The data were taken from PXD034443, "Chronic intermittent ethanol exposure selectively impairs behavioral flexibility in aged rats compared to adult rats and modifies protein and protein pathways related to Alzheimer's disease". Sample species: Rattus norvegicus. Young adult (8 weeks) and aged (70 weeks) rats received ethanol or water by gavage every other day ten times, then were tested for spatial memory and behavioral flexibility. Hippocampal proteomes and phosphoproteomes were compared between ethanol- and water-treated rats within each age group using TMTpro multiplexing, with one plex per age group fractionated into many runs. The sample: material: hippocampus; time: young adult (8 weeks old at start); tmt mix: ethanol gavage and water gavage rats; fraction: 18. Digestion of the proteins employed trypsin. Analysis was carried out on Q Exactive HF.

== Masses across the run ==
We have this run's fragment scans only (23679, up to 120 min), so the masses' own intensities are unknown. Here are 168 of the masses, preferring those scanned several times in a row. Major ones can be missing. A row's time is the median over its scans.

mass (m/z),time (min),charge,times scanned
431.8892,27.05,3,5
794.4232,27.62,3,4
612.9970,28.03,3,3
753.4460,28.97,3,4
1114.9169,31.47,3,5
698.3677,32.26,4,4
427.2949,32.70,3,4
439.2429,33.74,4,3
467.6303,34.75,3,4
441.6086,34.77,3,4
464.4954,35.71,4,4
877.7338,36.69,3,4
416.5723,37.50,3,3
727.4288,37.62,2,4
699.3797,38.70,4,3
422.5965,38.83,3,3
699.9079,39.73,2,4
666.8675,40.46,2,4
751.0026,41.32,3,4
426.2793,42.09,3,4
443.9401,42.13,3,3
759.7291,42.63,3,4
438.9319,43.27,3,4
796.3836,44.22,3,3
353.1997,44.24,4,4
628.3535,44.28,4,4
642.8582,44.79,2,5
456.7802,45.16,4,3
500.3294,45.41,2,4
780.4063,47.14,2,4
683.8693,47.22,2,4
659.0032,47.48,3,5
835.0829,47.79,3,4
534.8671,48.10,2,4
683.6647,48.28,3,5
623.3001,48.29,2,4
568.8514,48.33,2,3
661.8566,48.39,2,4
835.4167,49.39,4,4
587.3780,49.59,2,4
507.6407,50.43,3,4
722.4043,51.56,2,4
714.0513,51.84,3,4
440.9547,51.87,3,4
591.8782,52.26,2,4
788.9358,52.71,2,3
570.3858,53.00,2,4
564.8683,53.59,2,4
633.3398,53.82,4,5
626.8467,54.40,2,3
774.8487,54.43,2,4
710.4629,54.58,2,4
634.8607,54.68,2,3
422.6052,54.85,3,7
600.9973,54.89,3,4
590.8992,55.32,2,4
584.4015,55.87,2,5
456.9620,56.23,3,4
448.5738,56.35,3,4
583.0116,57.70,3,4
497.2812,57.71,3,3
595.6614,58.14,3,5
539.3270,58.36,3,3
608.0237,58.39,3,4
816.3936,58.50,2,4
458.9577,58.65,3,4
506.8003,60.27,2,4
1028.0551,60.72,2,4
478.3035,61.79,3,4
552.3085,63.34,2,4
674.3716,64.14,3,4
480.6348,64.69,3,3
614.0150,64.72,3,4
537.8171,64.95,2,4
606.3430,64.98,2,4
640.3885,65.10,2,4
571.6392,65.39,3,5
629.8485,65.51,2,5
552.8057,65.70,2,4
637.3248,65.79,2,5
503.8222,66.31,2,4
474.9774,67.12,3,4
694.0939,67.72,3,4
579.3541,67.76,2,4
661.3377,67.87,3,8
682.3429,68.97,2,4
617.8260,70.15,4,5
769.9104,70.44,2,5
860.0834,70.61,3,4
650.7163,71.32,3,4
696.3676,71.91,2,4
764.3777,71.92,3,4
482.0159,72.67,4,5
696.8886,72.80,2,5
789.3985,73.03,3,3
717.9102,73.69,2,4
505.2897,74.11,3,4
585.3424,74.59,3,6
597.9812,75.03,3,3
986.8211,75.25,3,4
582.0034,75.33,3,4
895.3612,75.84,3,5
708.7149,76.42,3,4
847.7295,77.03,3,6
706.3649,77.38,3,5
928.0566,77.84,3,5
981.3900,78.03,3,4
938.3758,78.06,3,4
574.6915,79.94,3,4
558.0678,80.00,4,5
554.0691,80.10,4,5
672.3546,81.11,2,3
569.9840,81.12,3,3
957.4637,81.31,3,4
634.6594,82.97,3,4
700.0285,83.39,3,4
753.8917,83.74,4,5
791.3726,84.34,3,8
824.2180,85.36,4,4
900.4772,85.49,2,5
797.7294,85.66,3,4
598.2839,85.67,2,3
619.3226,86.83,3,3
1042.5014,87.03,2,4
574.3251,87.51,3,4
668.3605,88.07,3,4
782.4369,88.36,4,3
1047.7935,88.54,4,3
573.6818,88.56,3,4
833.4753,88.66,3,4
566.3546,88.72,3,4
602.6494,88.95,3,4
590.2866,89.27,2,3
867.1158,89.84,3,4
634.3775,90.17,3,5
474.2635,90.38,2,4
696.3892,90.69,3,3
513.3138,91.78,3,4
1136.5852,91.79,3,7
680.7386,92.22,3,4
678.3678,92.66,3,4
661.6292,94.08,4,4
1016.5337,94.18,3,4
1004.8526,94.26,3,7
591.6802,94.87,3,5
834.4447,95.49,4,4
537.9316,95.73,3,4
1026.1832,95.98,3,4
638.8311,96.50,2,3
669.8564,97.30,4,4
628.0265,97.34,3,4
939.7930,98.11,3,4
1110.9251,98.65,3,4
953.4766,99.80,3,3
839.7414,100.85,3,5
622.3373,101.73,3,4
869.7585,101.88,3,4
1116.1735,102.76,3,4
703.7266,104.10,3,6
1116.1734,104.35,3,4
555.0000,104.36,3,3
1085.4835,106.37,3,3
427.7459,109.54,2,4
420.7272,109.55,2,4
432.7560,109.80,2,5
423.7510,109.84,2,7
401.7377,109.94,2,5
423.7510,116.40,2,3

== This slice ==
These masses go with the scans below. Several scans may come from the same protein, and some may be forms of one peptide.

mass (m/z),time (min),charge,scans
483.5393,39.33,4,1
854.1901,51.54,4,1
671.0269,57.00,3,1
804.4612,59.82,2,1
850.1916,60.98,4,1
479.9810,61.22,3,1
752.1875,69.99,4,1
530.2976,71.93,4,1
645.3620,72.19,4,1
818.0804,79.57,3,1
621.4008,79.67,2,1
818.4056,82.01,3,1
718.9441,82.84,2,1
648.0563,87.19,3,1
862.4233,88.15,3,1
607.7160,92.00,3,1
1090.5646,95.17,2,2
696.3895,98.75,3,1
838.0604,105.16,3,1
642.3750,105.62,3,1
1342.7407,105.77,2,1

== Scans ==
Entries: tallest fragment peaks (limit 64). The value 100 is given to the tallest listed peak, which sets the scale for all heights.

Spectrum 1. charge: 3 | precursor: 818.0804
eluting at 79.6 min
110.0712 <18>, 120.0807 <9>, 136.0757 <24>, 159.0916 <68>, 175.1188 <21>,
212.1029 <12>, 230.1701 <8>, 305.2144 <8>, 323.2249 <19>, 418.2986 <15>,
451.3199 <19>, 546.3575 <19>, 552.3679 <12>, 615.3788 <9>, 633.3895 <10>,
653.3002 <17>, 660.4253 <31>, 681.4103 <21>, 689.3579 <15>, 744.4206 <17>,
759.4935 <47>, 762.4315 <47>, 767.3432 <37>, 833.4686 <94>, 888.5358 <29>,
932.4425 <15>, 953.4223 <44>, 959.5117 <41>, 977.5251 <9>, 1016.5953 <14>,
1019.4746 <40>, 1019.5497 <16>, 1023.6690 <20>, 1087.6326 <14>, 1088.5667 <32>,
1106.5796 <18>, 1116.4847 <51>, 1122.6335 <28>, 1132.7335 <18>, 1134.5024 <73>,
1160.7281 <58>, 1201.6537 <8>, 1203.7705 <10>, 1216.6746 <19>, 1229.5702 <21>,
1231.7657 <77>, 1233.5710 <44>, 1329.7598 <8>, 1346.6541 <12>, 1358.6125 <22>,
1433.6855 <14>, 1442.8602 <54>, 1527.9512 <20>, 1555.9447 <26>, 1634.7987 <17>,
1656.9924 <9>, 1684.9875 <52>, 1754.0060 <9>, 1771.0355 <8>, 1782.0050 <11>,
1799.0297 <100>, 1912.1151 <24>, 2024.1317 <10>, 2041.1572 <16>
Top hit: [TMTpro]-IQSEAWSLVDSNENSEAIR (prob. 0.99)
Source protein: Aftiphilin (Aftph, A0A8I5ZX25)
Fragment ions: y1 at 175.12, y6 at 689.36, y8 at 932.44, y9 at 1019.47, y10 at 1134.50, y11 at 1233.57, y12 at 1346.65, y13 at 1433.69, b1 at 418.30, b2 at 546.36, b3 at 633.39, b4 at 762.43, b5 at 833.47, b6 at 1019.55, b7 at 1106.58, y10-18 at 1116.48, b3-18 at 615.38, b4-18 at 744.42, b7-18 at 1088.57, b8-18 at 1201.65, immonium W at 159.09, intact tag at 305.21

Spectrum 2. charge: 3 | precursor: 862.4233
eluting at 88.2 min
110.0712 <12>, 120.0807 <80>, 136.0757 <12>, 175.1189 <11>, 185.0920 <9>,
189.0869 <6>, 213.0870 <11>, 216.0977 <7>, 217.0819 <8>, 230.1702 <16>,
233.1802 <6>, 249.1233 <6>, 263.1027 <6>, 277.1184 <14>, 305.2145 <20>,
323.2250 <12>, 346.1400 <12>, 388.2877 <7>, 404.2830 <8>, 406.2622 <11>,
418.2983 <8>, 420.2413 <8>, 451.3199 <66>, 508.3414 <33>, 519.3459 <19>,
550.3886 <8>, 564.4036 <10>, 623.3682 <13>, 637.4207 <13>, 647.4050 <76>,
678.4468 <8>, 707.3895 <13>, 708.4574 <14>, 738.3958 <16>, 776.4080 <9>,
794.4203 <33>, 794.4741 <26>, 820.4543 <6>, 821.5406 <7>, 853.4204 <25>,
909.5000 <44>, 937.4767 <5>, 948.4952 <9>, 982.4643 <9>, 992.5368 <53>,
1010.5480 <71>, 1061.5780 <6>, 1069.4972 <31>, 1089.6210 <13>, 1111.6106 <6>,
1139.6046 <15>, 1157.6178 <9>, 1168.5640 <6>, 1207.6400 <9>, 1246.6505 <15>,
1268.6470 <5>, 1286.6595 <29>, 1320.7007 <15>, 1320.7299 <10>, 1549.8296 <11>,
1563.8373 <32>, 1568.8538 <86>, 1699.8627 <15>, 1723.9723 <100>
Top hit: [TMTpro]-TLQFDTFEMVSEDDDGK[TMTpro] (prob. 0.99)
Source protein: Dual E2 ubiquitin-conjugating enzyme/E3 ubiquitin-protein ligase BIRC6 (Birc6, A0A0G2JZ53)
Fragment ions: y1 at 451.32, y2 at 508.34, y3 at 623.37, y4 at 738.40, y5 at 853.42, y6 at 982.46, y7 at 1069.50, y8 at 1168.56, b1 at 406.26, b2 at 519.35, b3 at 647.41, b4 at 794.47, b5 at 909.50, b6 at 1010.55, b7 at 1157.62, b8 at 1286.66, b6-18 at 992.54, b7-18 at 1139.60, b8-18 at 1268.65, internal-DT-28 at 189.09, internal-DT at 217.08, internal-TF at 249.12, internal-FD at 263.10, internal-FE at 277.12, immonium F at 120.08, intact tag at 305.21

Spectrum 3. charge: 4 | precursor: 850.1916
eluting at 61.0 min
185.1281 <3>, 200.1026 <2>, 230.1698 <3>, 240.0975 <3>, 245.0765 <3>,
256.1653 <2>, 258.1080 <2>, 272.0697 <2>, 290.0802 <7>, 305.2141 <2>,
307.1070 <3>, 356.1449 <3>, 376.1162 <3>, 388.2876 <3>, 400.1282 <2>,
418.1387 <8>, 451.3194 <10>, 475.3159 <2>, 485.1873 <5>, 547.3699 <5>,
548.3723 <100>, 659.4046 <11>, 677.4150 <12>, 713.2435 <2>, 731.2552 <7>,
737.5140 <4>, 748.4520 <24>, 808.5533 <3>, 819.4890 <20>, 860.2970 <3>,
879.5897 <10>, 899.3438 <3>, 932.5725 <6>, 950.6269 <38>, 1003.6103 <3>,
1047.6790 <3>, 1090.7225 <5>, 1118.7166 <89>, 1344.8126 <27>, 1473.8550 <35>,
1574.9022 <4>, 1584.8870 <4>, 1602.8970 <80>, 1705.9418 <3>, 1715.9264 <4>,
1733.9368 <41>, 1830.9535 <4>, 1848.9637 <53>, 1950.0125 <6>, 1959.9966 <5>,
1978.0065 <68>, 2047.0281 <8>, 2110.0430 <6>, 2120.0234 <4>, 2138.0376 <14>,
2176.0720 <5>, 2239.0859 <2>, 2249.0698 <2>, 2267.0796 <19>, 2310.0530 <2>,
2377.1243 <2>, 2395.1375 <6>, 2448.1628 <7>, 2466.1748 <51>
Top hit: [TMTpro]-K[TMTpro]AAAPAPEEEMDEC[Carbamidomethyl]EQALAAEPK[TMTpro] (prob. 0.99)
Source protein: Elongation factor 1-gamma (Eef1g, Q68FR6)
Fragment ions: y1 at 451.32, y2 at 548.37, y3 at 677.42, y4 at 748.45, y5 at 819.49, y6 at 932.57, y7 at 1003.61, b1 at 737.51, b2 at 808.55, b3 at 879.59, b4 at 950.63, b5 at 1047.68, b6 at 1118.72, b8 at 1344.81, b9 at 1473.86, b10 at 1602.90, b11 at 1733.94, b12 at 1848.96, b13 at 1978.01, b14 at 2138.04, b15 at 2267.08, b16 at 2395.14, b17 at 2466.17, y3-18 at 659.40, b10-18 at 1584.89, b11-18 at 1715.93, b12-18 at 1830.95, b13-18 at 1960.00, b14-18 at 2120.02, b15-18 at 2249.07, b16-18 at 2377.12, a6 at 1090.72, a10 at 1574.90, a11 at 1705.94, a13 at 1950.01, a14 at 2110.04, a15 at 2239.09, internal-AL at 185.13, internal-QA at 200.10, internal-EQ-18 at 240.10, internal-DE at 245.08, internal-ALA at 256.17, internal-EQ at 258.11, internal-EC[Carbamidomethyl]-18 at 272.07, internal-EC[Carbamidomethyl] at 290.08, internal-PEE at 356.14, internal-EMD at 376.12, internal-C[Carbamidomethyl]EQ-18 at 400.13, internal-C[Carbamidomethyl]EQ at 418.14, internal-PEEE at 485.19, internal-PEEEMD at 731.26, intact tag at 305.21

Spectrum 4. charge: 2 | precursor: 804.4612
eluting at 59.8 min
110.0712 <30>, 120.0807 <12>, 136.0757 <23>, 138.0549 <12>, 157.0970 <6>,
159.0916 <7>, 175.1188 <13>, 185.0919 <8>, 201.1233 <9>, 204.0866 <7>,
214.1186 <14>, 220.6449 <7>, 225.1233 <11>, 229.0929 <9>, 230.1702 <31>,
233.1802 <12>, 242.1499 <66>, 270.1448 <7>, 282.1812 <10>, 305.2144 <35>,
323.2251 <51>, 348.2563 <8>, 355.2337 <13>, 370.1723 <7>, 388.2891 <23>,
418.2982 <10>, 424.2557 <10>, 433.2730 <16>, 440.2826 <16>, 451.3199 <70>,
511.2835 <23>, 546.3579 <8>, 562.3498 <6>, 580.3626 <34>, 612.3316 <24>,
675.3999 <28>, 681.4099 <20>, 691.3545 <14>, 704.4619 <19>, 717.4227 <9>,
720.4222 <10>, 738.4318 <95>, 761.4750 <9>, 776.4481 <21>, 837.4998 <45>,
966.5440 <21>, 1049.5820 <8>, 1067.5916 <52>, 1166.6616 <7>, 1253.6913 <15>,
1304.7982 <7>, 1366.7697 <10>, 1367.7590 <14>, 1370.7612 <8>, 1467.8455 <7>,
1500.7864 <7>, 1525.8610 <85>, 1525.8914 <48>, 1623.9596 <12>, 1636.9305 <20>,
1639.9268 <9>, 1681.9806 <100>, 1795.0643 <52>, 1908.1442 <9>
Top hit: LQLSVTEVGTEK[TMTpro] (prob. 0.99)
Source protein: Afadin (Afdn, O35889)
Fragment ions: y1 at 451.32, y2 at 580.36, y3 at 681.41, y4 at 738.43, y5 at 837.50, y6 at 966.54, y7 at 1067.59, y8 at 1166.66, y9 at 1253.69, y10 at 1366.77, b2 at 242.15, b3 at 355.23, y2-18 at 562.35, y4-18 at 720.42, y7-18 at 1049.58, b2-17 at 225.12, b4-18 at 424.26, intact tag at 305.21

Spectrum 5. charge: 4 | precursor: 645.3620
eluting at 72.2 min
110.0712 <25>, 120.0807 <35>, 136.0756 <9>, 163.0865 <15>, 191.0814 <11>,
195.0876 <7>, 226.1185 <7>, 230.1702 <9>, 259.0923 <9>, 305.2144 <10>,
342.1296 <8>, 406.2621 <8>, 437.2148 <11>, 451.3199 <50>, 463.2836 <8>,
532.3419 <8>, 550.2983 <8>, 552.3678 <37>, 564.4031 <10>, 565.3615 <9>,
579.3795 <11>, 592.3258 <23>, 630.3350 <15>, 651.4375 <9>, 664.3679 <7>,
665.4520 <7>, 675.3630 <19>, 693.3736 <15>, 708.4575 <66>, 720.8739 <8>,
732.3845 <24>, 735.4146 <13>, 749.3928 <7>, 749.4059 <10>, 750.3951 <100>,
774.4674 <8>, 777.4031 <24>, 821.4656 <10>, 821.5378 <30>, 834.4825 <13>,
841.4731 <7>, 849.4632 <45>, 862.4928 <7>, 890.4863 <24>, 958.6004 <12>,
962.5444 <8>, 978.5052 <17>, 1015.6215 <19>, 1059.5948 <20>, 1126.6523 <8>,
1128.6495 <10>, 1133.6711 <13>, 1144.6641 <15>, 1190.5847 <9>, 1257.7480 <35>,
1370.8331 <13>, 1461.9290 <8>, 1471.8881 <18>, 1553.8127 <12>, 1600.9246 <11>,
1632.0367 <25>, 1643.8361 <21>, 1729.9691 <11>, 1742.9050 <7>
Top hit: [TMTpro]-TGETGVEETILEGHLGVTK[TMTpro] (prob. 0.99)
Source protein: ubiquitinyl hydrolase 1 (Usp9x, A0A0G2K2C7)
Fragment ions: y1 at 451.32, y2 at 552.37, y3 at 651.44, y4 at 708.46, y5 at 821.54, y6 at 958.60, y7 at 1015.62, y8 at 1144.66, y9 at 1257.75, y10 at 1370.83, y11 at 1471.89, y12 at 1600.92, y13 at 1729.97, b1 at 406.26, b2 at 463.28, b3 at 592.33, b4 at 693.37, b5 at 750.40, b6 at 849.46, b7 at 978.51, y8-18 at 1126.65, b4-18 at 675.36, b5-18 at 732.38, b9-18 at 1190.58, a6 at 821.47, internal-GH at 195.09, internal-EE at 259.09, internal-LEGH at 437.21, immonium H at 110.07, intact tag at 305.21

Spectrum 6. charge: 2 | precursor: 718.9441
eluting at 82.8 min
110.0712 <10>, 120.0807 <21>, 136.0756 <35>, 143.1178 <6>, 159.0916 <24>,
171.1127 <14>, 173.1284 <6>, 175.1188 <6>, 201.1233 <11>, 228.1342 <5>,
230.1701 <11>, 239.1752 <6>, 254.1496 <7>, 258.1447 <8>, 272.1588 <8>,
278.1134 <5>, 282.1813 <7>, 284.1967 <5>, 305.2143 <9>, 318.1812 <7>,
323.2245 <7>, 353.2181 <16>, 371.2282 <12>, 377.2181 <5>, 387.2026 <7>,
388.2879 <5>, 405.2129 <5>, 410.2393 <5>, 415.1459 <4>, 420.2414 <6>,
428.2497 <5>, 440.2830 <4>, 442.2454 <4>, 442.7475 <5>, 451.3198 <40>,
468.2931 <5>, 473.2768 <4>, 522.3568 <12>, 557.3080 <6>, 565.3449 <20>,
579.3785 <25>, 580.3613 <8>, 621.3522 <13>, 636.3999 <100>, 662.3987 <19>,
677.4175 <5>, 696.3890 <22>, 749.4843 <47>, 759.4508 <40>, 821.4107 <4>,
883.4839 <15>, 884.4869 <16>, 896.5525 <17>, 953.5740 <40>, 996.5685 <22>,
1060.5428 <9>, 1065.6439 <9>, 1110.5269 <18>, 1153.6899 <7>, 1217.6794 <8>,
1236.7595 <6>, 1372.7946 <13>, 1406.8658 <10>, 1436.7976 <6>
Top hit: VAISLGFLGGAK[TMTpro] (prob. 0.99)
Source protein: Iron-sulfur clusters transporter ABCB7, mitochondrial (Abcb7, Q704E8)
Fragment ions: y1 at 451.32, y2 at 522.36, y3 at 579.38, y4 at 636.40, y5 at 749.48, y6 at 896.55, y7 at 953.57, y9 at 1153.69, b2 at 171.11, b3 at 284.20, b4 at 371.23, b4-18 at 353.22, a2 at 143.12, internal-IS-28 at 173.13, internal-IS at 201.12, internal-LGG at 228.13, internal-AIS-18 at 254.15, internal-SLG at 258.14, internal-AIS at 272.16, internal-LGF at 318.18, internal-SLGF at 405.21, immonium F at 120.08, intact tag at 305.21

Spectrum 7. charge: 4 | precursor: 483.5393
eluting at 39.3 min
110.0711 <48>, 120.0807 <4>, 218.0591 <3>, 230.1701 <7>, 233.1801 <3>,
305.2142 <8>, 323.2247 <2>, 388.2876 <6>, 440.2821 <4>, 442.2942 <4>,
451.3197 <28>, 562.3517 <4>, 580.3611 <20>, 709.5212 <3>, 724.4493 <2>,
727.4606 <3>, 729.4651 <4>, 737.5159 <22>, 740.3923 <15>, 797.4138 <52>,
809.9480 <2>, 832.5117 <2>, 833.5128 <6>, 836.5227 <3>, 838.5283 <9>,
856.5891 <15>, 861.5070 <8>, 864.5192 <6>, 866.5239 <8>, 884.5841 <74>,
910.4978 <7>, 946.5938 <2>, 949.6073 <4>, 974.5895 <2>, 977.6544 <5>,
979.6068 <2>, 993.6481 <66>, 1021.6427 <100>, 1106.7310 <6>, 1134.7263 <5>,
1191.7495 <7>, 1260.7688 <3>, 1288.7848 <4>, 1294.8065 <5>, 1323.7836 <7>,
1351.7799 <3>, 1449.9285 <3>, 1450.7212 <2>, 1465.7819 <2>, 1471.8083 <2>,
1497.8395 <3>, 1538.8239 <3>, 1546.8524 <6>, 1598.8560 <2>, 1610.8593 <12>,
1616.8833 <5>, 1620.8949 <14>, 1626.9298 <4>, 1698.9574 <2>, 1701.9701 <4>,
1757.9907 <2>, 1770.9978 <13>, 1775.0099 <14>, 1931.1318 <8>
Top hit: [TMTpro]-K[TMTpro]FHIGC[Carbamidomethyl]EK[TMTpro] (prob. 0.99)
Source protein: ubiquitinyl hydrolase 1 (Usp9x, A0A0G2K2C7)
Fragment ions: y1 at 451.32, y2 at 580.36, y3 at 740.39, y4 at 797.41, y5 at 910.50, b1 at 737.52, b2 at 884.58, b3 at 1021.64, b4 at 1134.73, b5 at 1191.75, b6 at 1351.78, y2-18 at 562.35, a1 at 709.52, a2 at 856.59, a3 at 993.65, a4 at 1106.73, a6 at 1323.78, p at 1931.13, internal-GC[Carbamidomethyl] at 218.06, immonium H at 110.07, immonium F at 120.08, intact tag at 305.21

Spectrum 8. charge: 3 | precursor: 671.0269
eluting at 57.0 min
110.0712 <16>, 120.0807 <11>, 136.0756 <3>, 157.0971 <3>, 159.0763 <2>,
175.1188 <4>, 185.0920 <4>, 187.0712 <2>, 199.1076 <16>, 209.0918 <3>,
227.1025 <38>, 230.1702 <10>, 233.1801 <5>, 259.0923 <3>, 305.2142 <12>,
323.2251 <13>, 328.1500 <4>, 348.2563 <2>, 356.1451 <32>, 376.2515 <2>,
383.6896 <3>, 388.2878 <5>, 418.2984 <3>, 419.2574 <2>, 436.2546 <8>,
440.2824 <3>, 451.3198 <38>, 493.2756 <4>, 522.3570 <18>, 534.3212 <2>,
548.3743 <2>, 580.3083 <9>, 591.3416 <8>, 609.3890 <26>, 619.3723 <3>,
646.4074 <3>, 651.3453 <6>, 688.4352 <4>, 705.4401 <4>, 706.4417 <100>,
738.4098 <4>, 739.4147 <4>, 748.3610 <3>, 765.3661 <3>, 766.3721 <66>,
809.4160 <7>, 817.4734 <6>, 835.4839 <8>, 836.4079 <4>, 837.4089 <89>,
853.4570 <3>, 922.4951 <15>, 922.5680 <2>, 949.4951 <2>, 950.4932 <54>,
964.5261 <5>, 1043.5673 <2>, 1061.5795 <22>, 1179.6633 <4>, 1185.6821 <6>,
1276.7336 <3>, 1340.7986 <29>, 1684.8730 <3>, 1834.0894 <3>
Top hit: [TMTpro]-MGSADALPEEPSAK[TMTpro] (prob. 0.99)
Source protein: Ubiquitin carboxyl-terminal hydrolase (Usp14, Q5U2N2)
Fragment ions: y1 at 451.32, y2 at 522.36, y3 at 609.39, y4 at 706.44, y5 at 835.48, y6 at 964.53, y7 at 1061.58, b1 at 436.25, b2 at 493.28, b3 at 580.31, b4 at 651.35, b5 at 766.37, b6 at 837.41, b7 at 950.49, y4-18 at 688.44, y5-18 at 817.47, y7-18 at 1043.57, b5-18 at 748.36, a6 at 809.42, a7 at 922.50, internal-PS-28 at 157.10, internal-SA at 159.08, internal-PS at 185.09, internal-AD at 187.07, internal-PE-28 at 199.11, internal-PE-18 at 209.09, internal-PE at 227.10, internal-EE at 259.09, internal-PEE at 356.15, intact tag at 305.21

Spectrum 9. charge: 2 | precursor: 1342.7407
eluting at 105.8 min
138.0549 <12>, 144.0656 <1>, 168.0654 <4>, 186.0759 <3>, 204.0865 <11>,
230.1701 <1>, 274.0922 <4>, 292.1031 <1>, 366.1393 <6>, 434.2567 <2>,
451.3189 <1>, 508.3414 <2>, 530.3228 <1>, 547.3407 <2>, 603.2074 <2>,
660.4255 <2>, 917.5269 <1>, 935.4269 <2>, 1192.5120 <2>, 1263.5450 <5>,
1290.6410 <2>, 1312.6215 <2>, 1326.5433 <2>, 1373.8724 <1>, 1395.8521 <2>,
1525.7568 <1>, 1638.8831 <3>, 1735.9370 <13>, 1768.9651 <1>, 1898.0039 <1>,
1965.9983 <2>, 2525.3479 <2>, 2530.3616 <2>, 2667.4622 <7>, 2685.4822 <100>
Top hit: no confident match

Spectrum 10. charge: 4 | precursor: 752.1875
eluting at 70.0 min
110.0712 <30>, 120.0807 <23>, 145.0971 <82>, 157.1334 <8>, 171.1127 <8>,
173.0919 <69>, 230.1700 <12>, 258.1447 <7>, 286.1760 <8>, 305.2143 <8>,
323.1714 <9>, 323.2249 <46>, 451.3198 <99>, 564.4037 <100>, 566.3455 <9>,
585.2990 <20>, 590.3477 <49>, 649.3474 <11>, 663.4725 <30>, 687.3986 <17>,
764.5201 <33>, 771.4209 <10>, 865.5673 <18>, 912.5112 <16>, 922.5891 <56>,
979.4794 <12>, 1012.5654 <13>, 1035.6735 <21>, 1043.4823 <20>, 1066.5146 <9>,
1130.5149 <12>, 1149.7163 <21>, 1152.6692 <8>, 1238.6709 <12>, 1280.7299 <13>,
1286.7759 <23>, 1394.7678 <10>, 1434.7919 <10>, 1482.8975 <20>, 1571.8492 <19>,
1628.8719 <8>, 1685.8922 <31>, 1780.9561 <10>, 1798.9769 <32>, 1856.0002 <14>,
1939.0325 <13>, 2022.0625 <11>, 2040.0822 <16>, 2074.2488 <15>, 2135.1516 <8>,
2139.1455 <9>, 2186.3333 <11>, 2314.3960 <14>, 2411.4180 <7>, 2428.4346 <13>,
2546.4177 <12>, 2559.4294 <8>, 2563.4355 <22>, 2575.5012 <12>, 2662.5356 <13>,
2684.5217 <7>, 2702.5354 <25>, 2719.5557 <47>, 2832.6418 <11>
Top hit: [TMTpro]-TAIGSFNGALSTVPVHNLGTTVIK[TMTpro] (prob. 0.90)
Source protein: Acetyl-CoA acetyltransferase, cytosolic (Acat2, Q5XI22)
Fragment ions: y1 at 451.32, y2 at 564.40, y3 at 663.47, y4 at 764.52, y5 at 865.57, y6 at 922.59, y7 at 1035.67, y8 at 1149.72, y9 at 1286.78, y11 at 1482.90, internal-IGS at 258.14, immonium H at 110.07, immonium F at 120.08, intact tag at 305.21

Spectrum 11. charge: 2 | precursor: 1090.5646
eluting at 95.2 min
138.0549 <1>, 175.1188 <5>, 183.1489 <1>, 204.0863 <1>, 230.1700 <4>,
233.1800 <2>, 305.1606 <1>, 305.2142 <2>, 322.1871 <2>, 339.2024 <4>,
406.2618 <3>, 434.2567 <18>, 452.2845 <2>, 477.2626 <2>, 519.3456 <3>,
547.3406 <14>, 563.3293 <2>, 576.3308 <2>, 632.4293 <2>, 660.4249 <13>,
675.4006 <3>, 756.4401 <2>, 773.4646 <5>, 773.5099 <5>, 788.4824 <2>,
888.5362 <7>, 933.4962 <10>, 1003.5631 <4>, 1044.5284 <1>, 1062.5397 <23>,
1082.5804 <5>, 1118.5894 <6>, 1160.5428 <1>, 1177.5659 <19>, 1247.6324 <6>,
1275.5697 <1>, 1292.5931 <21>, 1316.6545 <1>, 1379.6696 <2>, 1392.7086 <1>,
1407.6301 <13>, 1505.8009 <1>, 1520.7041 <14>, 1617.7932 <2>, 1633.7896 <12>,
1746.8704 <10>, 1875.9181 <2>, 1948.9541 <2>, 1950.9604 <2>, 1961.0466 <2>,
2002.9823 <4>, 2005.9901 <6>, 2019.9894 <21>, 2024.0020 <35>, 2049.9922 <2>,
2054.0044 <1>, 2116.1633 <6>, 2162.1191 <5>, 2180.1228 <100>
Top hit: [TMTpro]-EIILDDDEC[Carbamidomethyl]PLQIFR (prob. 0.99)
Source protein: Afadin (Afdn, O35889)
Fragment ions: y1 at 175.12, y2 at 322.19, y4 at 563.33, y6 at 773.46, y7 at 933.50, y8 at 1062.54, y9 at 1177.57, y10 at 1292.59, y11 at 1407.63, y12 at 1520.70, y13 at 1633.79, y14 at 1746.87, b1 at 434.26, b2 at 547.34, b3 at 660.42, b4 at 773.51, b5 at 888.54, b6 at 1003.56, b7 at 1118.59, b8 at 1247.63, b11 at 1617.79, y2-17 at 305.16, y6-17 at 756.44, y8-18 at 1044.53, y9-17 at 1160.54, y10-17 at 1275.57, a1 at 406.26, a2 at 519.35, a3 at 632.43, p at 2180.12, internal-PLQ at 339.20, internal-PLQI at 452.28, intact tag at 305.21

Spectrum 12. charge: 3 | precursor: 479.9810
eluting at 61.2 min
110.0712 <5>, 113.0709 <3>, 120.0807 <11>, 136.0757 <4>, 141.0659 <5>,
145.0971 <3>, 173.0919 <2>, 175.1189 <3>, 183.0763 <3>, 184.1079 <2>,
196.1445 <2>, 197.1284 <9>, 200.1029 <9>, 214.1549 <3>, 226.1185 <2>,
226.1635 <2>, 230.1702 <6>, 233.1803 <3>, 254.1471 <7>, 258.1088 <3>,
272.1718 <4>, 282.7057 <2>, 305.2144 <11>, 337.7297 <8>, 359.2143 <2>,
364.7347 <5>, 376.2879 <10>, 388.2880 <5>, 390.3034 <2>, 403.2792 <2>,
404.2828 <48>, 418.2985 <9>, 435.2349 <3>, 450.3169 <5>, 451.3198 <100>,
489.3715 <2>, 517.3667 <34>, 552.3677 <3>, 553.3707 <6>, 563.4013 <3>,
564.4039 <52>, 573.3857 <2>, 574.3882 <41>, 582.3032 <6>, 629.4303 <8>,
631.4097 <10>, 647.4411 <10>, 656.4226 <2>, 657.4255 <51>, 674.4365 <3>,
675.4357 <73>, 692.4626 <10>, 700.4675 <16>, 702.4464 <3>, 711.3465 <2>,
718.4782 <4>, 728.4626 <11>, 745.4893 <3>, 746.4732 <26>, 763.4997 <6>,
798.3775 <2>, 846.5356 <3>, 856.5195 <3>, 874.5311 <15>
Top hit: [TMTpro]-VLGTAQLK[TMTpro] (prob. 0.99)
Source protein: Coiled-coil and C2 domain-containing protein 1A (Cc2d1a, Q66HA5)
Fragment ions: y1 at 451.32, y1^2+ at 226.16, y2 at 564.40, y2^2+ at 282.71, y3 at 692.46, y4 at 763.50, b1 at 404.28, b2 at 517.37, b3 at 574.39, b4 at 675.44, b5 at 746.47, b6 at 874.53, y4-18 at 745.49, y5-18 at 846.54, b4-18 at 657.43, b5-18 at 728.46, b6-18 at 856.52, a1 at 376.29, a2 at 489.37, a4 at 647.44, a5 at 718.48, internal-TA-28 at 145.10, internal-TA at 173.09, internal-AQ at 200.10, intact tag at 305.21

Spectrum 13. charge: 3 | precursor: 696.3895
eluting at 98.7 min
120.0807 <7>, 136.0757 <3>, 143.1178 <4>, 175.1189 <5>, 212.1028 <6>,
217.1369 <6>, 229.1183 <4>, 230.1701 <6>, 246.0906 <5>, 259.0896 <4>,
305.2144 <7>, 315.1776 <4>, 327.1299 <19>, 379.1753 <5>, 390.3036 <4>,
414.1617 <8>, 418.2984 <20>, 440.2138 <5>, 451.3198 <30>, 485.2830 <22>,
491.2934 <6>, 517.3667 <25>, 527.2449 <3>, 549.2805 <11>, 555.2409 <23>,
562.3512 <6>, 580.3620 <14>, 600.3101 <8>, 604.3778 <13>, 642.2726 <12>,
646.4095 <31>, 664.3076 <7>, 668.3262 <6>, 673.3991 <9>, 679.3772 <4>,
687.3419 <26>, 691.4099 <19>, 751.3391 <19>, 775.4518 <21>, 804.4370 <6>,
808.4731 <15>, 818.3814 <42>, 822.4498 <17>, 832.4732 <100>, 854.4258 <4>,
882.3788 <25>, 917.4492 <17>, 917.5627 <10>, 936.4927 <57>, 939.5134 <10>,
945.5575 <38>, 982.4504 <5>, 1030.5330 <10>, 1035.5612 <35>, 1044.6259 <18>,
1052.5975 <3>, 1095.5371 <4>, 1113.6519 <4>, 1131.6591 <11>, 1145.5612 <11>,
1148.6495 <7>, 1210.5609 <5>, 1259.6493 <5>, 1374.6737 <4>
Top hit: [TMTpro]-WLSMNVLMLDEK[TMTpro] (prob. 0.99)
Source protein: Glycine amidinotransferase, mitochondrial (Gatm, P50442)
Fragment ions: y1 at 451.32, y2 at 580.36, y4 at 808.47, y5 at 939.51, y6 at 1052.60, b1 at 491.29, b2 at 604.38, b3 at 691.41, b4 at 822.45, b5 at 936.49, b6 at 1035.56, b7 at 1148.65, y2-18 at 562.35, b3-18 at 673.40, b4-18 at 804.44, intact tag at 305.21
Likely also present: [TMTpro]-LVEEGIVSPNDLDLVMSDGLGM[Oxidation]R, 4+, precursor 695.61. Ions: y1 at 175.12, y3 at 379.18, b2 at 517.37, y5 at 549.28, b3 at 646.41, y6 at 664.31, y7 at 751.34, b4 at 775.45, b5 at 832.47, y8 at 882.38, b6 at 945.56, b7 at 1044.63, b8 at 1131.66

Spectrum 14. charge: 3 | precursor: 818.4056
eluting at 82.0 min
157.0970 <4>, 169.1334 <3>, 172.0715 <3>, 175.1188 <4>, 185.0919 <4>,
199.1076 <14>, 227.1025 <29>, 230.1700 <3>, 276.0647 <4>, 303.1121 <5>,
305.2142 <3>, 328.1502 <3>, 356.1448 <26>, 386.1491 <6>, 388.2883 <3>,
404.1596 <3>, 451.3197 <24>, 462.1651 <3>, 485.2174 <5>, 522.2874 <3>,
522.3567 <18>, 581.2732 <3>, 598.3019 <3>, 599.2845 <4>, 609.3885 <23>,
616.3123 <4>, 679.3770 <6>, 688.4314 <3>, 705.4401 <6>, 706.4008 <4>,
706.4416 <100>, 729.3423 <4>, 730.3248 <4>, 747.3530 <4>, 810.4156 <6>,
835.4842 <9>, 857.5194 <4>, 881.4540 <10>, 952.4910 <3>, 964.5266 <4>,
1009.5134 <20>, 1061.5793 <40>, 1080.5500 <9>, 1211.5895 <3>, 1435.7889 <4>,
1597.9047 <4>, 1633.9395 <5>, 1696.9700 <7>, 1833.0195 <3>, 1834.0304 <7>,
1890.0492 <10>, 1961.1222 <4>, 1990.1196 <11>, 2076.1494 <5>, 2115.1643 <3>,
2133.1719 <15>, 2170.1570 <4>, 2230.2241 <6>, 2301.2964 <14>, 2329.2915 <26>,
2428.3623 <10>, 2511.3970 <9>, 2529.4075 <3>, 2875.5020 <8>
Compared with scan 8, this peptide measures about 442.14 Da heavier. The peaks in common include scan 8's y1, y2, y3, y4, y5, y6 and y7.
Top hit: NGMTVLMMGSADALPEEPSAK[TMTpro] (prob. 0.99)
Source protein: Ubiquitin carboxyl-terminal hydrolase (Usp14, Q5U2N2)
Fragment ions: y1 at 451.32, y2 at 522.36, y3 at 609.39, y4 at 706.44, y5 at 835.48, y6 at 964.53, y7 at 1061.58, b2 at 172.07, b3 at 303.11, b4 at 404.16, b6 at 616.31, b7 at 747.35, y4-18 at 688.43, y7-18^2+ at 522.29, b4-18 at 386.15, b5-18 at 485.22, b6-18 at 598.30, b6-17 at 599.28, b7-18 at 729.34, b7-17 at 730.32, internal-PS-28 at 157.10, internal-PS at 185.09, internal-PE-28 at 199.11, internal-PE at 227.10, internal-PEE at 356.14, intact tag at 305.21

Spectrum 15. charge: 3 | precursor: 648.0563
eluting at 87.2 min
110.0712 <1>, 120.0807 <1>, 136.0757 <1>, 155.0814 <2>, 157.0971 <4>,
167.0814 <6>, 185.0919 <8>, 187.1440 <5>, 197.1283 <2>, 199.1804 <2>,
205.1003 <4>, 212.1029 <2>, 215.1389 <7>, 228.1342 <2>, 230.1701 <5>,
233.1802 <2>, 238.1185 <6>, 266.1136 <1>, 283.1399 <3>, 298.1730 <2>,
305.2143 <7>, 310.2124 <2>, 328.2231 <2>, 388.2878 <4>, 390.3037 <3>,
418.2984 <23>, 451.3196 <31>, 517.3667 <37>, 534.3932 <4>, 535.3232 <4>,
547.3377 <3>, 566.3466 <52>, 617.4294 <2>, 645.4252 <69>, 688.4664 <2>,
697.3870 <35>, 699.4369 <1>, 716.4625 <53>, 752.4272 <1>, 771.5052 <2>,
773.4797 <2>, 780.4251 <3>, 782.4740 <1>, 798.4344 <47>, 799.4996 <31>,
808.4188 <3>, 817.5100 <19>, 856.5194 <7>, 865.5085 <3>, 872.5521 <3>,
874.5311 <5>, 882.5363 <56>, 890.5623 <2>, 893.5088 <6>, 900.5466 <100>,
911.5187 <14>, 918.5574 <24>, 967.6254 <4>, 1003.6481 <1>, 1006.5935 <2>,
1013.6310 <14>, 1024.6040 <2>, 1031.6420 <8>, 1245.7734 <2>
Top hit: [TMTpro]-IVQATTLLTMDK[TMTpro] (prob. 0.99)
Source protein: Afadin (Afdn, O35889)
Fragment ions: y1 at 451.32, y2 at 566.35, y3 at 697.39, y4 at 798.43, y5 at 911.52, y6 at 1024.60, b1 at 418.30, b2 at 517.37, b3 at 645.43, b4 at 716.46, b5 at 817.51, b6 at 918.56, b7 at 1031.64, b9 at 1245.77, y4-18 at 780.43, y5-18 at 893.51, y6-18 at 1006.59, b4-17 at 699.44, b5-18 at 799.50, b6-18 at 900.55, b7-18 at 1013.63, a1 at 390.30, a3 at 617.43, a4 at 688.47, a6 at 890.56, a7 at 1003.65, internal-TL-28 at 187.14, internal-TL-18 at 197.13, internal-TL at 215.14, internal-VQ at 228.13, internal-TLL-18 at 310.21, internal-TLL at 328.22, intact tag at 305.21

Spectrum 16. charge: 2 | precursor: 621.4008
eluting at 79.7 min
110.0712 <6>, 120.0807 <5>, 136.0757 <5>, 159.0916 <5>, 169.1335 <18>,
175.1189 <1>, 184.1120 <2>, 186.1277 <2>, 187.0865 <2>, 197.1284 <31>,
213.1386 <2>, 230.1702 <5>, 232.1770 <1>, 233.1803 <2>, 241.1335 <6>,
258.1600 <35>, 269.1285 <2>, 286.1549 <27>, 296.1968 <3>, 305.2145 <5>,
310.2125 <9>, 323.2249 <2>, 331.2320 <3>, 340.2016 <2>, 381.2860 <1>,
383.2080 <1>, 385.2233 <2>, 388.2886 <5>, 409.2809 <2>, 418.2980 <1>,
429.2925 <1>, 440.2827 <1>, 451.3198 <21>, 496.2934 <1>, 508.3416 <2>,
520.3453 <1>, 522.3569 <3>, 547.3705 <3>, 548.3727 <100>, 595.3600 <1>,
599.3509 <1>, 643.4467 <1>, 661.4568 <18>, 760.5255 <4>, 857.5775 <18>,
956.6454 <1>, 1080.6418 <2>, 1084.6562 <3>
Top hit: WVVPVLPK[TMTpro] (prob. 0.99)
Source protein: ubiquitinyl hydrolase 1 (Usp9x, A0A0G2K2C7)
Fragment ions: y1 at 451.32, y2 at 548.37, y3 at 661.46, y4 at 760.53, y5 at 857.58, y5^2+ at 429.29, y6 at 956.65, b2 at 286.15, b3 at 385.22, y3-18 at 643.45, a2 at 258.16, internal-VP-28 at 169.13, internal-VP at 197.13, internal-VVP at 296.20, internal-PVL at 310.21, internal-VPVL at 409.28, immonium W at 159.09, intact tag at 305.21

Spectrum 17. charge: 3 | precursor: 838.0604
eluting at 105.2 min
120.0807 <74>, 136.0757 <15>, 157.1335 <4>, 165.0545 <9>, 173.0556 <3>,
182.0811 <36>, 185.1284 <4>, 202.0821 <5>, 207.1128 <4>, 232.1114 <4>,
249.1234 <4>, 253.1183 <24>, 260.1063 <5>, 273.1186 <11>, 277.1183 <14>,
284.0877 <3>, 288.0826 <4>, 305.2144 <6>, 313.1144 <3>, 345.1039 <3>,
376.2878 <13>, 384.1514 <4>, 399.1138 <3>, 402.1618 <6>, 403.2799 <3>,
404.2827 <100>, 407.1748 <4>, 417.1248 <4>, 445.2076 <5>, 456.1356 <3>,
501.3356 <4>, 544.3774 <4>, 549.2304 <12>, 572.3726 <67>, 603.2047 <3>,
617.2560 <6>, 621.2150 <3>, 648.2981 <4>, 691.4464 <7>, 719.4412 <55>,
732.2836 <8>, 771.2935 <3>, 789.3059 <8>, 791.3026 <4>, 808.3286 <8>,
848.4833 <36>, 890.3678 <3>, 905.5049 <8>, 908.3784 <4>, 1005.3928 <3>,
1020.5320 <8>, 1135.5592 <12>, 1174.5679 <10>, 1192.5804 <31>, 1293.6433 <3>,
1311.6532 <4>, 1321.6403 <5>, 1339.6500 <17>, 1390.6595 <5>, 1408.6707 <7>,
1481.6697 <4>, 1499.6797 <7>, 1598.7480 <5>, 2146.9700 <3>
Top hit: [TMTpro]-VPAFEGDDGFC[Carbamidomethyl]VFESNAIAY (prob. 0.99)
Source protein: Elongation factor 1-gamma (Eef1g, Q68FR6)
Fragment ions: y1 at 182.08, y2 at 253.12, b1 at 404.28, b2 at 501.34, b3 at 572.37, b4 at 719.44, b5 at 848.48, b6 at 905.50, b7 at 1020.53, b8 at 1135.56, b9 at 1192.58, b10 at 1339.65, b11 at 1499.68, b12 at 1598.75, b17 at 2146.97, b9-18 at 1174.57, b10-18 at 1321.64, b11-18 at 1481.67, a1 at 376.29, a3 at 544.38, a4 at 691.45, a10 at 1311.65, internal-AI-28 at 157.13, internal-GD at 173.06, internal-AI at 185.13, internal-SN at 202.08, internal-C[Carbamidomethyl]V-28 at 232.11, internal-FE-28 at 249.12, internal-C[Carbamidomethyl]V at 260.11, internal-SNA at 273.12, internal-FE at 277.12, internal-GDD at 288.08, internal-GDDG at 345.10, internal-ESNA at 402.16, internal-FC[Carbamidomethyl]V at 407.17, internal-EGDD at 417.12, internal-PAFE at 445.21, internal-PAFEGD at 617.26, immonium F at 120.08, immonium Y at 136.08, intact tag at 305.21

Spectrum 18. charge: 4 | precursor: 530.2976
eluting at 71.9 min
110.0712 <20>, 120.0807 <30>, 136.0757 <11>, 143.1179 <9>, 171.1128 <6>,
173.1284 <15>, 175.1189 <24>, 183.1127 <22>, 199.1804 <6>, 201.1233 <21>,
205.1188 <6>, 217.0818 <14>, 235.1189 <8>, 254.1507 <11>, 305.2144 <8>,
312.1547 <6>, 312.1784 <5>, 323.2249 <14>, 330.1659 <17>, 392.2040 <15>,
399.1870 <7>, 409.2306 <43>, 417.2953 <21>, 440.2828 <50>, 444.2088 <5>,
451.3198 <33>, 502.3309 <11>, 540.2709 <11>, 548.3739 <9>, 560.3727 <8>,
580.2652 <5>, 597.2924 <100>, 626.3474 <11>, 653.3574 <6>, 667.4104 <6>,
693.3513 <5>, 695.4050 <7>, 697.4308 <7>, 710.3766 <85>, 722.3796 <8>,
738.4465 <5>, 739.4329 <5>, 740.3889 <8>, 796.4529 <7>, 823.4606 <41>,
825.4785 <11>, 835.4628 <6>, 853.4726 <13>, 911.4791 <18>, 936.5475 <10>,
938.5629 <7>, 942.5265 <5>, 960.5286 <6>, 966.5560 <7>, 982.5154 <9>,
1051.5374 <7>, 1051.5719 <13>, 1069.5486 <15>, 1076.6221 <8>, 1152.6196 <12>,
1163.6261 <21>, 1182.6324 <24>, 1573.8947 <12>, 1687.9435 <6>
Top hit: [TMTpro]-LSAYGGITDIIIGMPHR (prob. 0.99)
Source protein: 2-oxoadipate dehydrogenase complex component E1 (Dhtkd1, Q4KLP0)
Fragment ions: y1 at 175.12, y2 at 312.18, y3 at 409.23, y3^2+ at 205.12, y4 at 540.27, y5 at 597.29, y6 at 710.38, y7 at 823.46, y8 at 936.55, y9 at 1051.57, y10 at 1152.62, b4 at 739.43, b5 at 796.45, b6 at 853.47, b7 at 966.56, b9 at 1182.63, y3-17 at 392.20, y5-17 at 580.27, y6-17 at 693.35, y12-17^2+ at 653.36, b6-18 at 835.46, a3 at 548.37, a6 at 825.48, a7 at 938.56, internal-GI-28 at 143.12, internal-GI at 171.11, internal-TD at 217.08, internal-PH at 235.12, internal-ITD-18 at 312.15, internal-ITD at 330.17, immonium H at 110.07, immonium Y at 136.08, intact tag at 305.21

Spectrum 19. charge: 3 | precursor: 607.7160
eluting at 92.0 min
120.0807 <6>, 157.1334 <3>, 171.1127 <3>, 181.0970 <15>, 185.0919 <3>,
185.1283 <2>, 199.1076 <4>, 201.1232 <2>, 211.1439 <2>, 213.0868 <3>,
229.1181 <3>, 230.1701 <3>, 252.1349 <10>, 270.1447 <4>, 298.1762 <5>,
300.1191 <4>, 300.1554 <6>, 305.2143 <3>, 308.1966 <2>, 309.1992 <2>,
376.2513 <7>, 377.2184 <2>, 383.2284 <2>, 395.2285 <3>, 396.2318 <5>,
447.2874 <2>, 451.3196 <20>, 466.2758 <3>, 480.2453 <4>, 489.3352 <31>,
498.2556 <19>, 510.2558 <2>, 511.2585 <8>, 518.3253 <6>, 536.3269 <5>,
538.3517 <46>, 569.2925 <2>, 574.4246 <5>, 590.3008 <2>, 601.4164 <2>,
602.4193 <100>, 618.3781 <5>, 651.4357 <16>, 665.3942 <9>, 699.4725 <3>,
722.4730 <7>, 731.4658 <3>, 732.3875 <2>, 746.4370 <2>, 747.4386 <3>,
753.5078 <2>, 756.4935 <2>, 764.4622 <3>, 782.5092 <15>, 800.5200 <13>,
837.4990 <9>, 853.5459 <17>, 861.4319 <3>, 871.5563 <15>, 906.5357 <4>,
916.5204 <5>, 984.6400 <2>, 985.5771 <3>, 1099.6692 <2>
Top hit: [TMTpro]-ALIPTALDALSK[TMTpro] (prob. 0.99)
Source protein: ubiquitinyl hydrolase 1 (Usp9x, A0A0G2K2C7)
Fragment ions: y1 at 451.32, y2 at 538.35, y3 at 651.44, y4 at 722.47, y5 at 837.50, b1 at 376.25, b2 at 489.34, b3 at 602.42, b4 at 699.47, b5 at 800.52, b6 at 871.56, b7 at 984.64, b8 at 1099.67, b5-18 at 782.51, b6-18 at 853.55, a3 at 574.42, internal-AL-28 at 157.13, internal-PT-28 at 171.11, internal-PT-18 at 181.10, internal-AL at 185.13, internal-PT at 199.11, internal-LS at 201.12, internal-IP at 211.14, internal-LD at 229.12, internal-PTA-18 at 252.13, internal-PTA at 270.14, internal-ALD at 300.16, internal-IPTA at 383.23, internal-PTALD at 498.26, internal-PTALDA at 569.29, intact tag at 305.21

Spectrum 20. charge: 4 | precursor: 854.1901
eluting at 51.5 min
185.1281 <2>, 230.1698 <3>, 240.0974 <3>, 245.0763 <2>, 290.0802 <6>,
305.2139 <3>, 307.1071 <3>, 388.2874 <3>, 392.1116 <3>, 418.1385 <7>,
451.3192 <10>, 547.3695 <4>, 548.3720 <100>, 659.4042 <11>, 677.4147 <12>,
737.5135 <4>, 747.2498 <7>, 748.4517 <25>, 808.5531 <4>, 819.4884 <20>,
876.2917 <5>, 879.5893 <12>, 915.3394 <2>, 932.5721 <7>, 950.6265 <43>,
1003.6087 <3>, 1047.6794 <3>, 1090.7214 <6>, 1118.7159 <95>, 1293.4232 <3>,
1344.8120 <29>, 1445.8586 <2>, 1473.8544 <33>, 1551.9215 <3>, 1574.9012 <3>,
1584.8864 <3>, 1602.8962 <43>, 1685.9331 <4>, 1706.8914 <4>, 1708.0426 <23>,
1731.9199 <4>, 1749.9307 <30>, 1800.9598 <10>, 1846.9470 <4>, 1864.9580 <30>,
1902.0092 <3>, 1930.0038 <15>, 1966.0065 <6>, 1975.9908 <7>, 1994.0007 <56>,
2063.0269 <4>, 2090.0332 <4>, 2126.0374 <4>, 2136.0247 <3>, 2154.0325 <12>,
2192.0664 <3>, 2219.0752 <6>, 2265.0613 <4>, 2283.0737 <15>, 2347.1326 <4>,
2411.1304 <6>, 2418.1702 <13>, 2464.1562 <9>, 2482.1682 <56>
Relative to scan 3, this peptide measures about 15.99 Da heavier. Shared peaks include that scan's b10, y1, y2, y3, y4, y5, y6 and y7. Moved by the same mass: that scan's b11 to 1749.93, b12 to 1864.96, b13 to 1994.00, b14 to 2154.03, b15 to 2283.07.
Top hit: [TMTpro]-K[TMTpro]AAAPAPEEEM[Oxidation]DEC[Carbamidomethyl]EQALAAEPK[TMTpro] (prob. 0.99)
Source protein: Elongation factor 1-gamma (Eef1g, Q68FR6)
Fragment ions: y1 at 451.32, y2 at 548.37, y3 at 677.41, y4 at 748.45, y5 at 819.49, y6 at 932.57, y7 at 1003.61, b1 at 737.51, b2 at 808.55, b3 at 879.59, b4 at 950.63, b5 at 1047.68, b6 at 1118.72, b8 at 1344.81, b9 at 1473.85, b10 at 1602.90, b11 at 1749.93, b12 at 1864.96, b13 at 1994.00, b14 at 2154.03, b15 at 2283.07, b16 at 2411.13, b17 at 2482.17, y3-18 at 659.40, b10-18 at 1584.89, b11-64 at 1685.93, b11-18 at 1731.92, b12-64 at 1800.96, b12-18 at 1846.95, b13-64 at 1930.00, b13-18 at 1975.99, b14-64 at 2090.03, b14-18 at 2136.02, b15-64 at 2219.08, b15-18 at 2265.06, b16-64 at 2347.13, b17-64 at 2418.17, a6 at 1090.72, a9 at 1445.86, a10 at 1574.90, a13 at 1966.01, a14 at 2126.04, internal-AL at 185.13, internal-DE at 245.08, internal-EC[Carbamidomethyl] at 290.08, internal-EM[Oxidation]D at 392.11, internal-C[Carbamidomethyl]EQ at 418.14, internal-PEEEM[Oxidation]D at 747.25, intact tag at 305.21

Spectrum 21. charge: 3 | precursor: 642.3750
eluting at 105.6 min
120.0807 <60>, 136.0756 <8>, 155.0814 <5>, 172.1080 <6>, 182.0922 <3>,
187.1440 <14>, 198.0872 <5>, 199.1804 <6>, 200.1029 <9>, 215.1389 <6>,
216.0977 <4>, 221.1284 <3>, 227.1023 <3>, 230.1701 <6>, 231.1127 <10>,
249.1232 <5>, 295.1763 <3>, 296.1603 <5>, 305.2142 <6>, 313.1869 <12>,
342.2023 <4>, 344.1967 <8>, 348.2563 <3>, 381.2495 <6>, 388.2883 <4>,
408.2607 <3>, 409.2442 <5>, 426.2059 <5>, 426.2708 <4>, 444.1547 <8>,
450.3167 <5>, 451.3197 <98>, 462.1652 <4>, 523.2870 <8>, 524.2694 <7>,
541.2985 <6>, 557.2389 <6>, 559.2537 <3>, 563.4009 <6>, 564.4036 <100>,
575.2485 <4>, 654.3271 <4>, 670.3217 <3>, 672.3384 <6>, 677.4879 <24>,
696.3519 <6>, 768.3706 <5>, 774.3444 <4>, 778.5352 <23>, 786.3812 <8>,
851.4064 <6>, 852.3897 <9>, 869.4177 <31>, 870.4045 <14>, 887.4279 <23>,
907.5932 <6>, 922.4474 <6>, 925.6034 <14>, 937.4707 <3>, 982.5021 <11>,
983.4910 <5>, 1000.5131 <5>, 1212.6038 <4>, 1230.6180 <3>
Top hit: QALIDMNTLFTLLK[TMTpro] (prob. 0.99)
Source protein: Iron-sulfur clusters transporter ABCB7, mitochondrial (Abcb7, Q704E8)
Fragment ions: y1 at 451.32, y2 at 564.40, y3 at 677.49, y4 at 778.54, y5 at 925.60, b2 at 200.10, b3 at 313.19, b4 at 426.27, b5 at 541.30, b6 at 672.34, b7 at 786.38, b8 at 887.43, b9 at 1000.51, y5-18 at 907.59, b2-18 at 182.09, b3-18 at 295.18, b3-17 at 296.16, b4-18 at 408.26, b4-17 at 409.24, b5-18 at 523.29, b5-17 at 524.27, b6-18 at 654.33, b7-18 at 768.37, b8-18 at 869.42, b8-17 at 870.40, b9-18 at 982.50, b9-17 at 983.49, b11-18 at 1230.62, a2 at 172.11, internal-TL-28 at 187.14, internal-NT-18 at 198.09, internal-TL at 215.14, internal-NT at 216.10, internal-FT-28 at 221.13, internal-FT-18 at 231.11, internal-FT at 249.12, internal-LID at 342.20, internal-DMNT at 462.17, immonium F at 120.08, intact tag at 305.21

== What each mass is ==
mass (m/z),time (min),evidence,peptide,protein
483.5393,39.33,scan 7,[TMTpro]-K[TMTpro]FHIGC[Carbamidomethyl]EK[TMTpro],Usp9x
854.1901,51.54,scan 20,[TMTpro]-K[TMTpro]AAAPAPEEEM[Oxidation]DEC[Carbamidomethyl]EQALAAEPK[TMTpro],Eef1g
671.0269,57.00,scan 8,[TMTpro]-MGSADALPEEPSAK[TMTpro],Usp14
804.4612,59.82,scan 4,LQLSVTEVGTEK[TMTpro],Afdn
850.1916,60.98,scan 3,[TMTpro]-K[TMTpro]AAAPAPEEEMDEC[Carbamidomethyl]EQALAAEPK[TMTpro],Eef1g
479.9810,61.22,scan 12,[TMTpro]-VLGTAQLK[TMTpro],Cc2d1a
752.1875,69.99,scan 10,[TMTpro]-TAIGSFNGALSTVPVHNLGTTVIK[TMTpro],Acat2
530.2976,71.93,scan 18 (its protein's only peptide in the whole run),[TMTpro]-LSAYGGITDIIIGMPHR,Dhtkd1 (rests on one peptide)
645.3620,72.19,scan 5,[TMTpro]-TGETGVEETILEGHLGVTK[TMTpro],Usp9x
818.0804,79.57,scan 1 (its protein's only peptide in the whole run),[TMTpro]-IQSEAWSLVDSNENSEAIR,Aftph (rests on one peptide)
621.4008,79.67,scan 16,WVVPVLPK[TMTpro],Usp9x
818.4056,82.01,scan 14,NGMTVLMMGSADALPEEPSAK[TMTpro],Usp14
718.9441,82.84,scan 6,VAISLGFLGGAK[TMTpro],Abcb7
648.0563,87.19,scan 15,[TMTpro]-IVQATTLLTMDK[TMTpro],Afdn
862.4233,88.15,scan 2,[TMTpro]-TLQFDTFEMVSEDDDGK[TMTpro],Birc6
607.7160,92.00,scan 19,[TMTpro]-ALIPTALDALSK[TMTpro],Usp9x
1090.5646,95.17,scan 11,[TMTpro]-EIILDDDEC[Carbamidomethyl]PLQIFR,Afdn
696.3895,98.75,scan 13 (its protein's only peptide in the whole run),[TMTpro]-WLSMNVLMLDEK[TMTpro],Gatm (rests on one peptide)
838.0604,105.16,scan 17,[TMTpro]-VPAFEGDDGFC[Carbamidomethyl]VFESNAIAY,Eef1g
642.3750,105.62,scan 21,QALIDMNTLFTLLK[TMTpro],Abcb7
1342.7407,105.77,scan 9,not assigned,-

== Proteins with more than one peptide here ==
- Scans 3, 17 and 20: 2 peptides of Elongation factor 1-gamma (Eef1g, Q68FR6). These scans cover residues 58-77 and 253-275 of its 437 residues.
- Scans 4, 11 and 15: 3 peptides of Afadin (Afdn, O35889). These scans cover residues 316-330, 421-432 and 853-864 of its 1829 residues.
- Scans 5, 7, 16 and 19: 4 peptides of ubiquitinyl hydrolase 1 (Usp9x, A0A0G2K2C7). These scans cover residues 84-91, 1302-1313, 1422-1440 and 1451-1458 of its 2559 residues.
- Scans 6 and 21: 2 peptides of Iron-sulfur clusters transporter ABCB7, mitochondrial (Abcb7, Q704E8). These scans cover residues 140-151 and 436-449 of its 752 residues.
- Scans 8 and 14: 2 peptides of Ubiquitin carboxyl-terminal hydrolase (Usp14, Q5U2N2). These scans cover residues 65-85 of its 493 residues.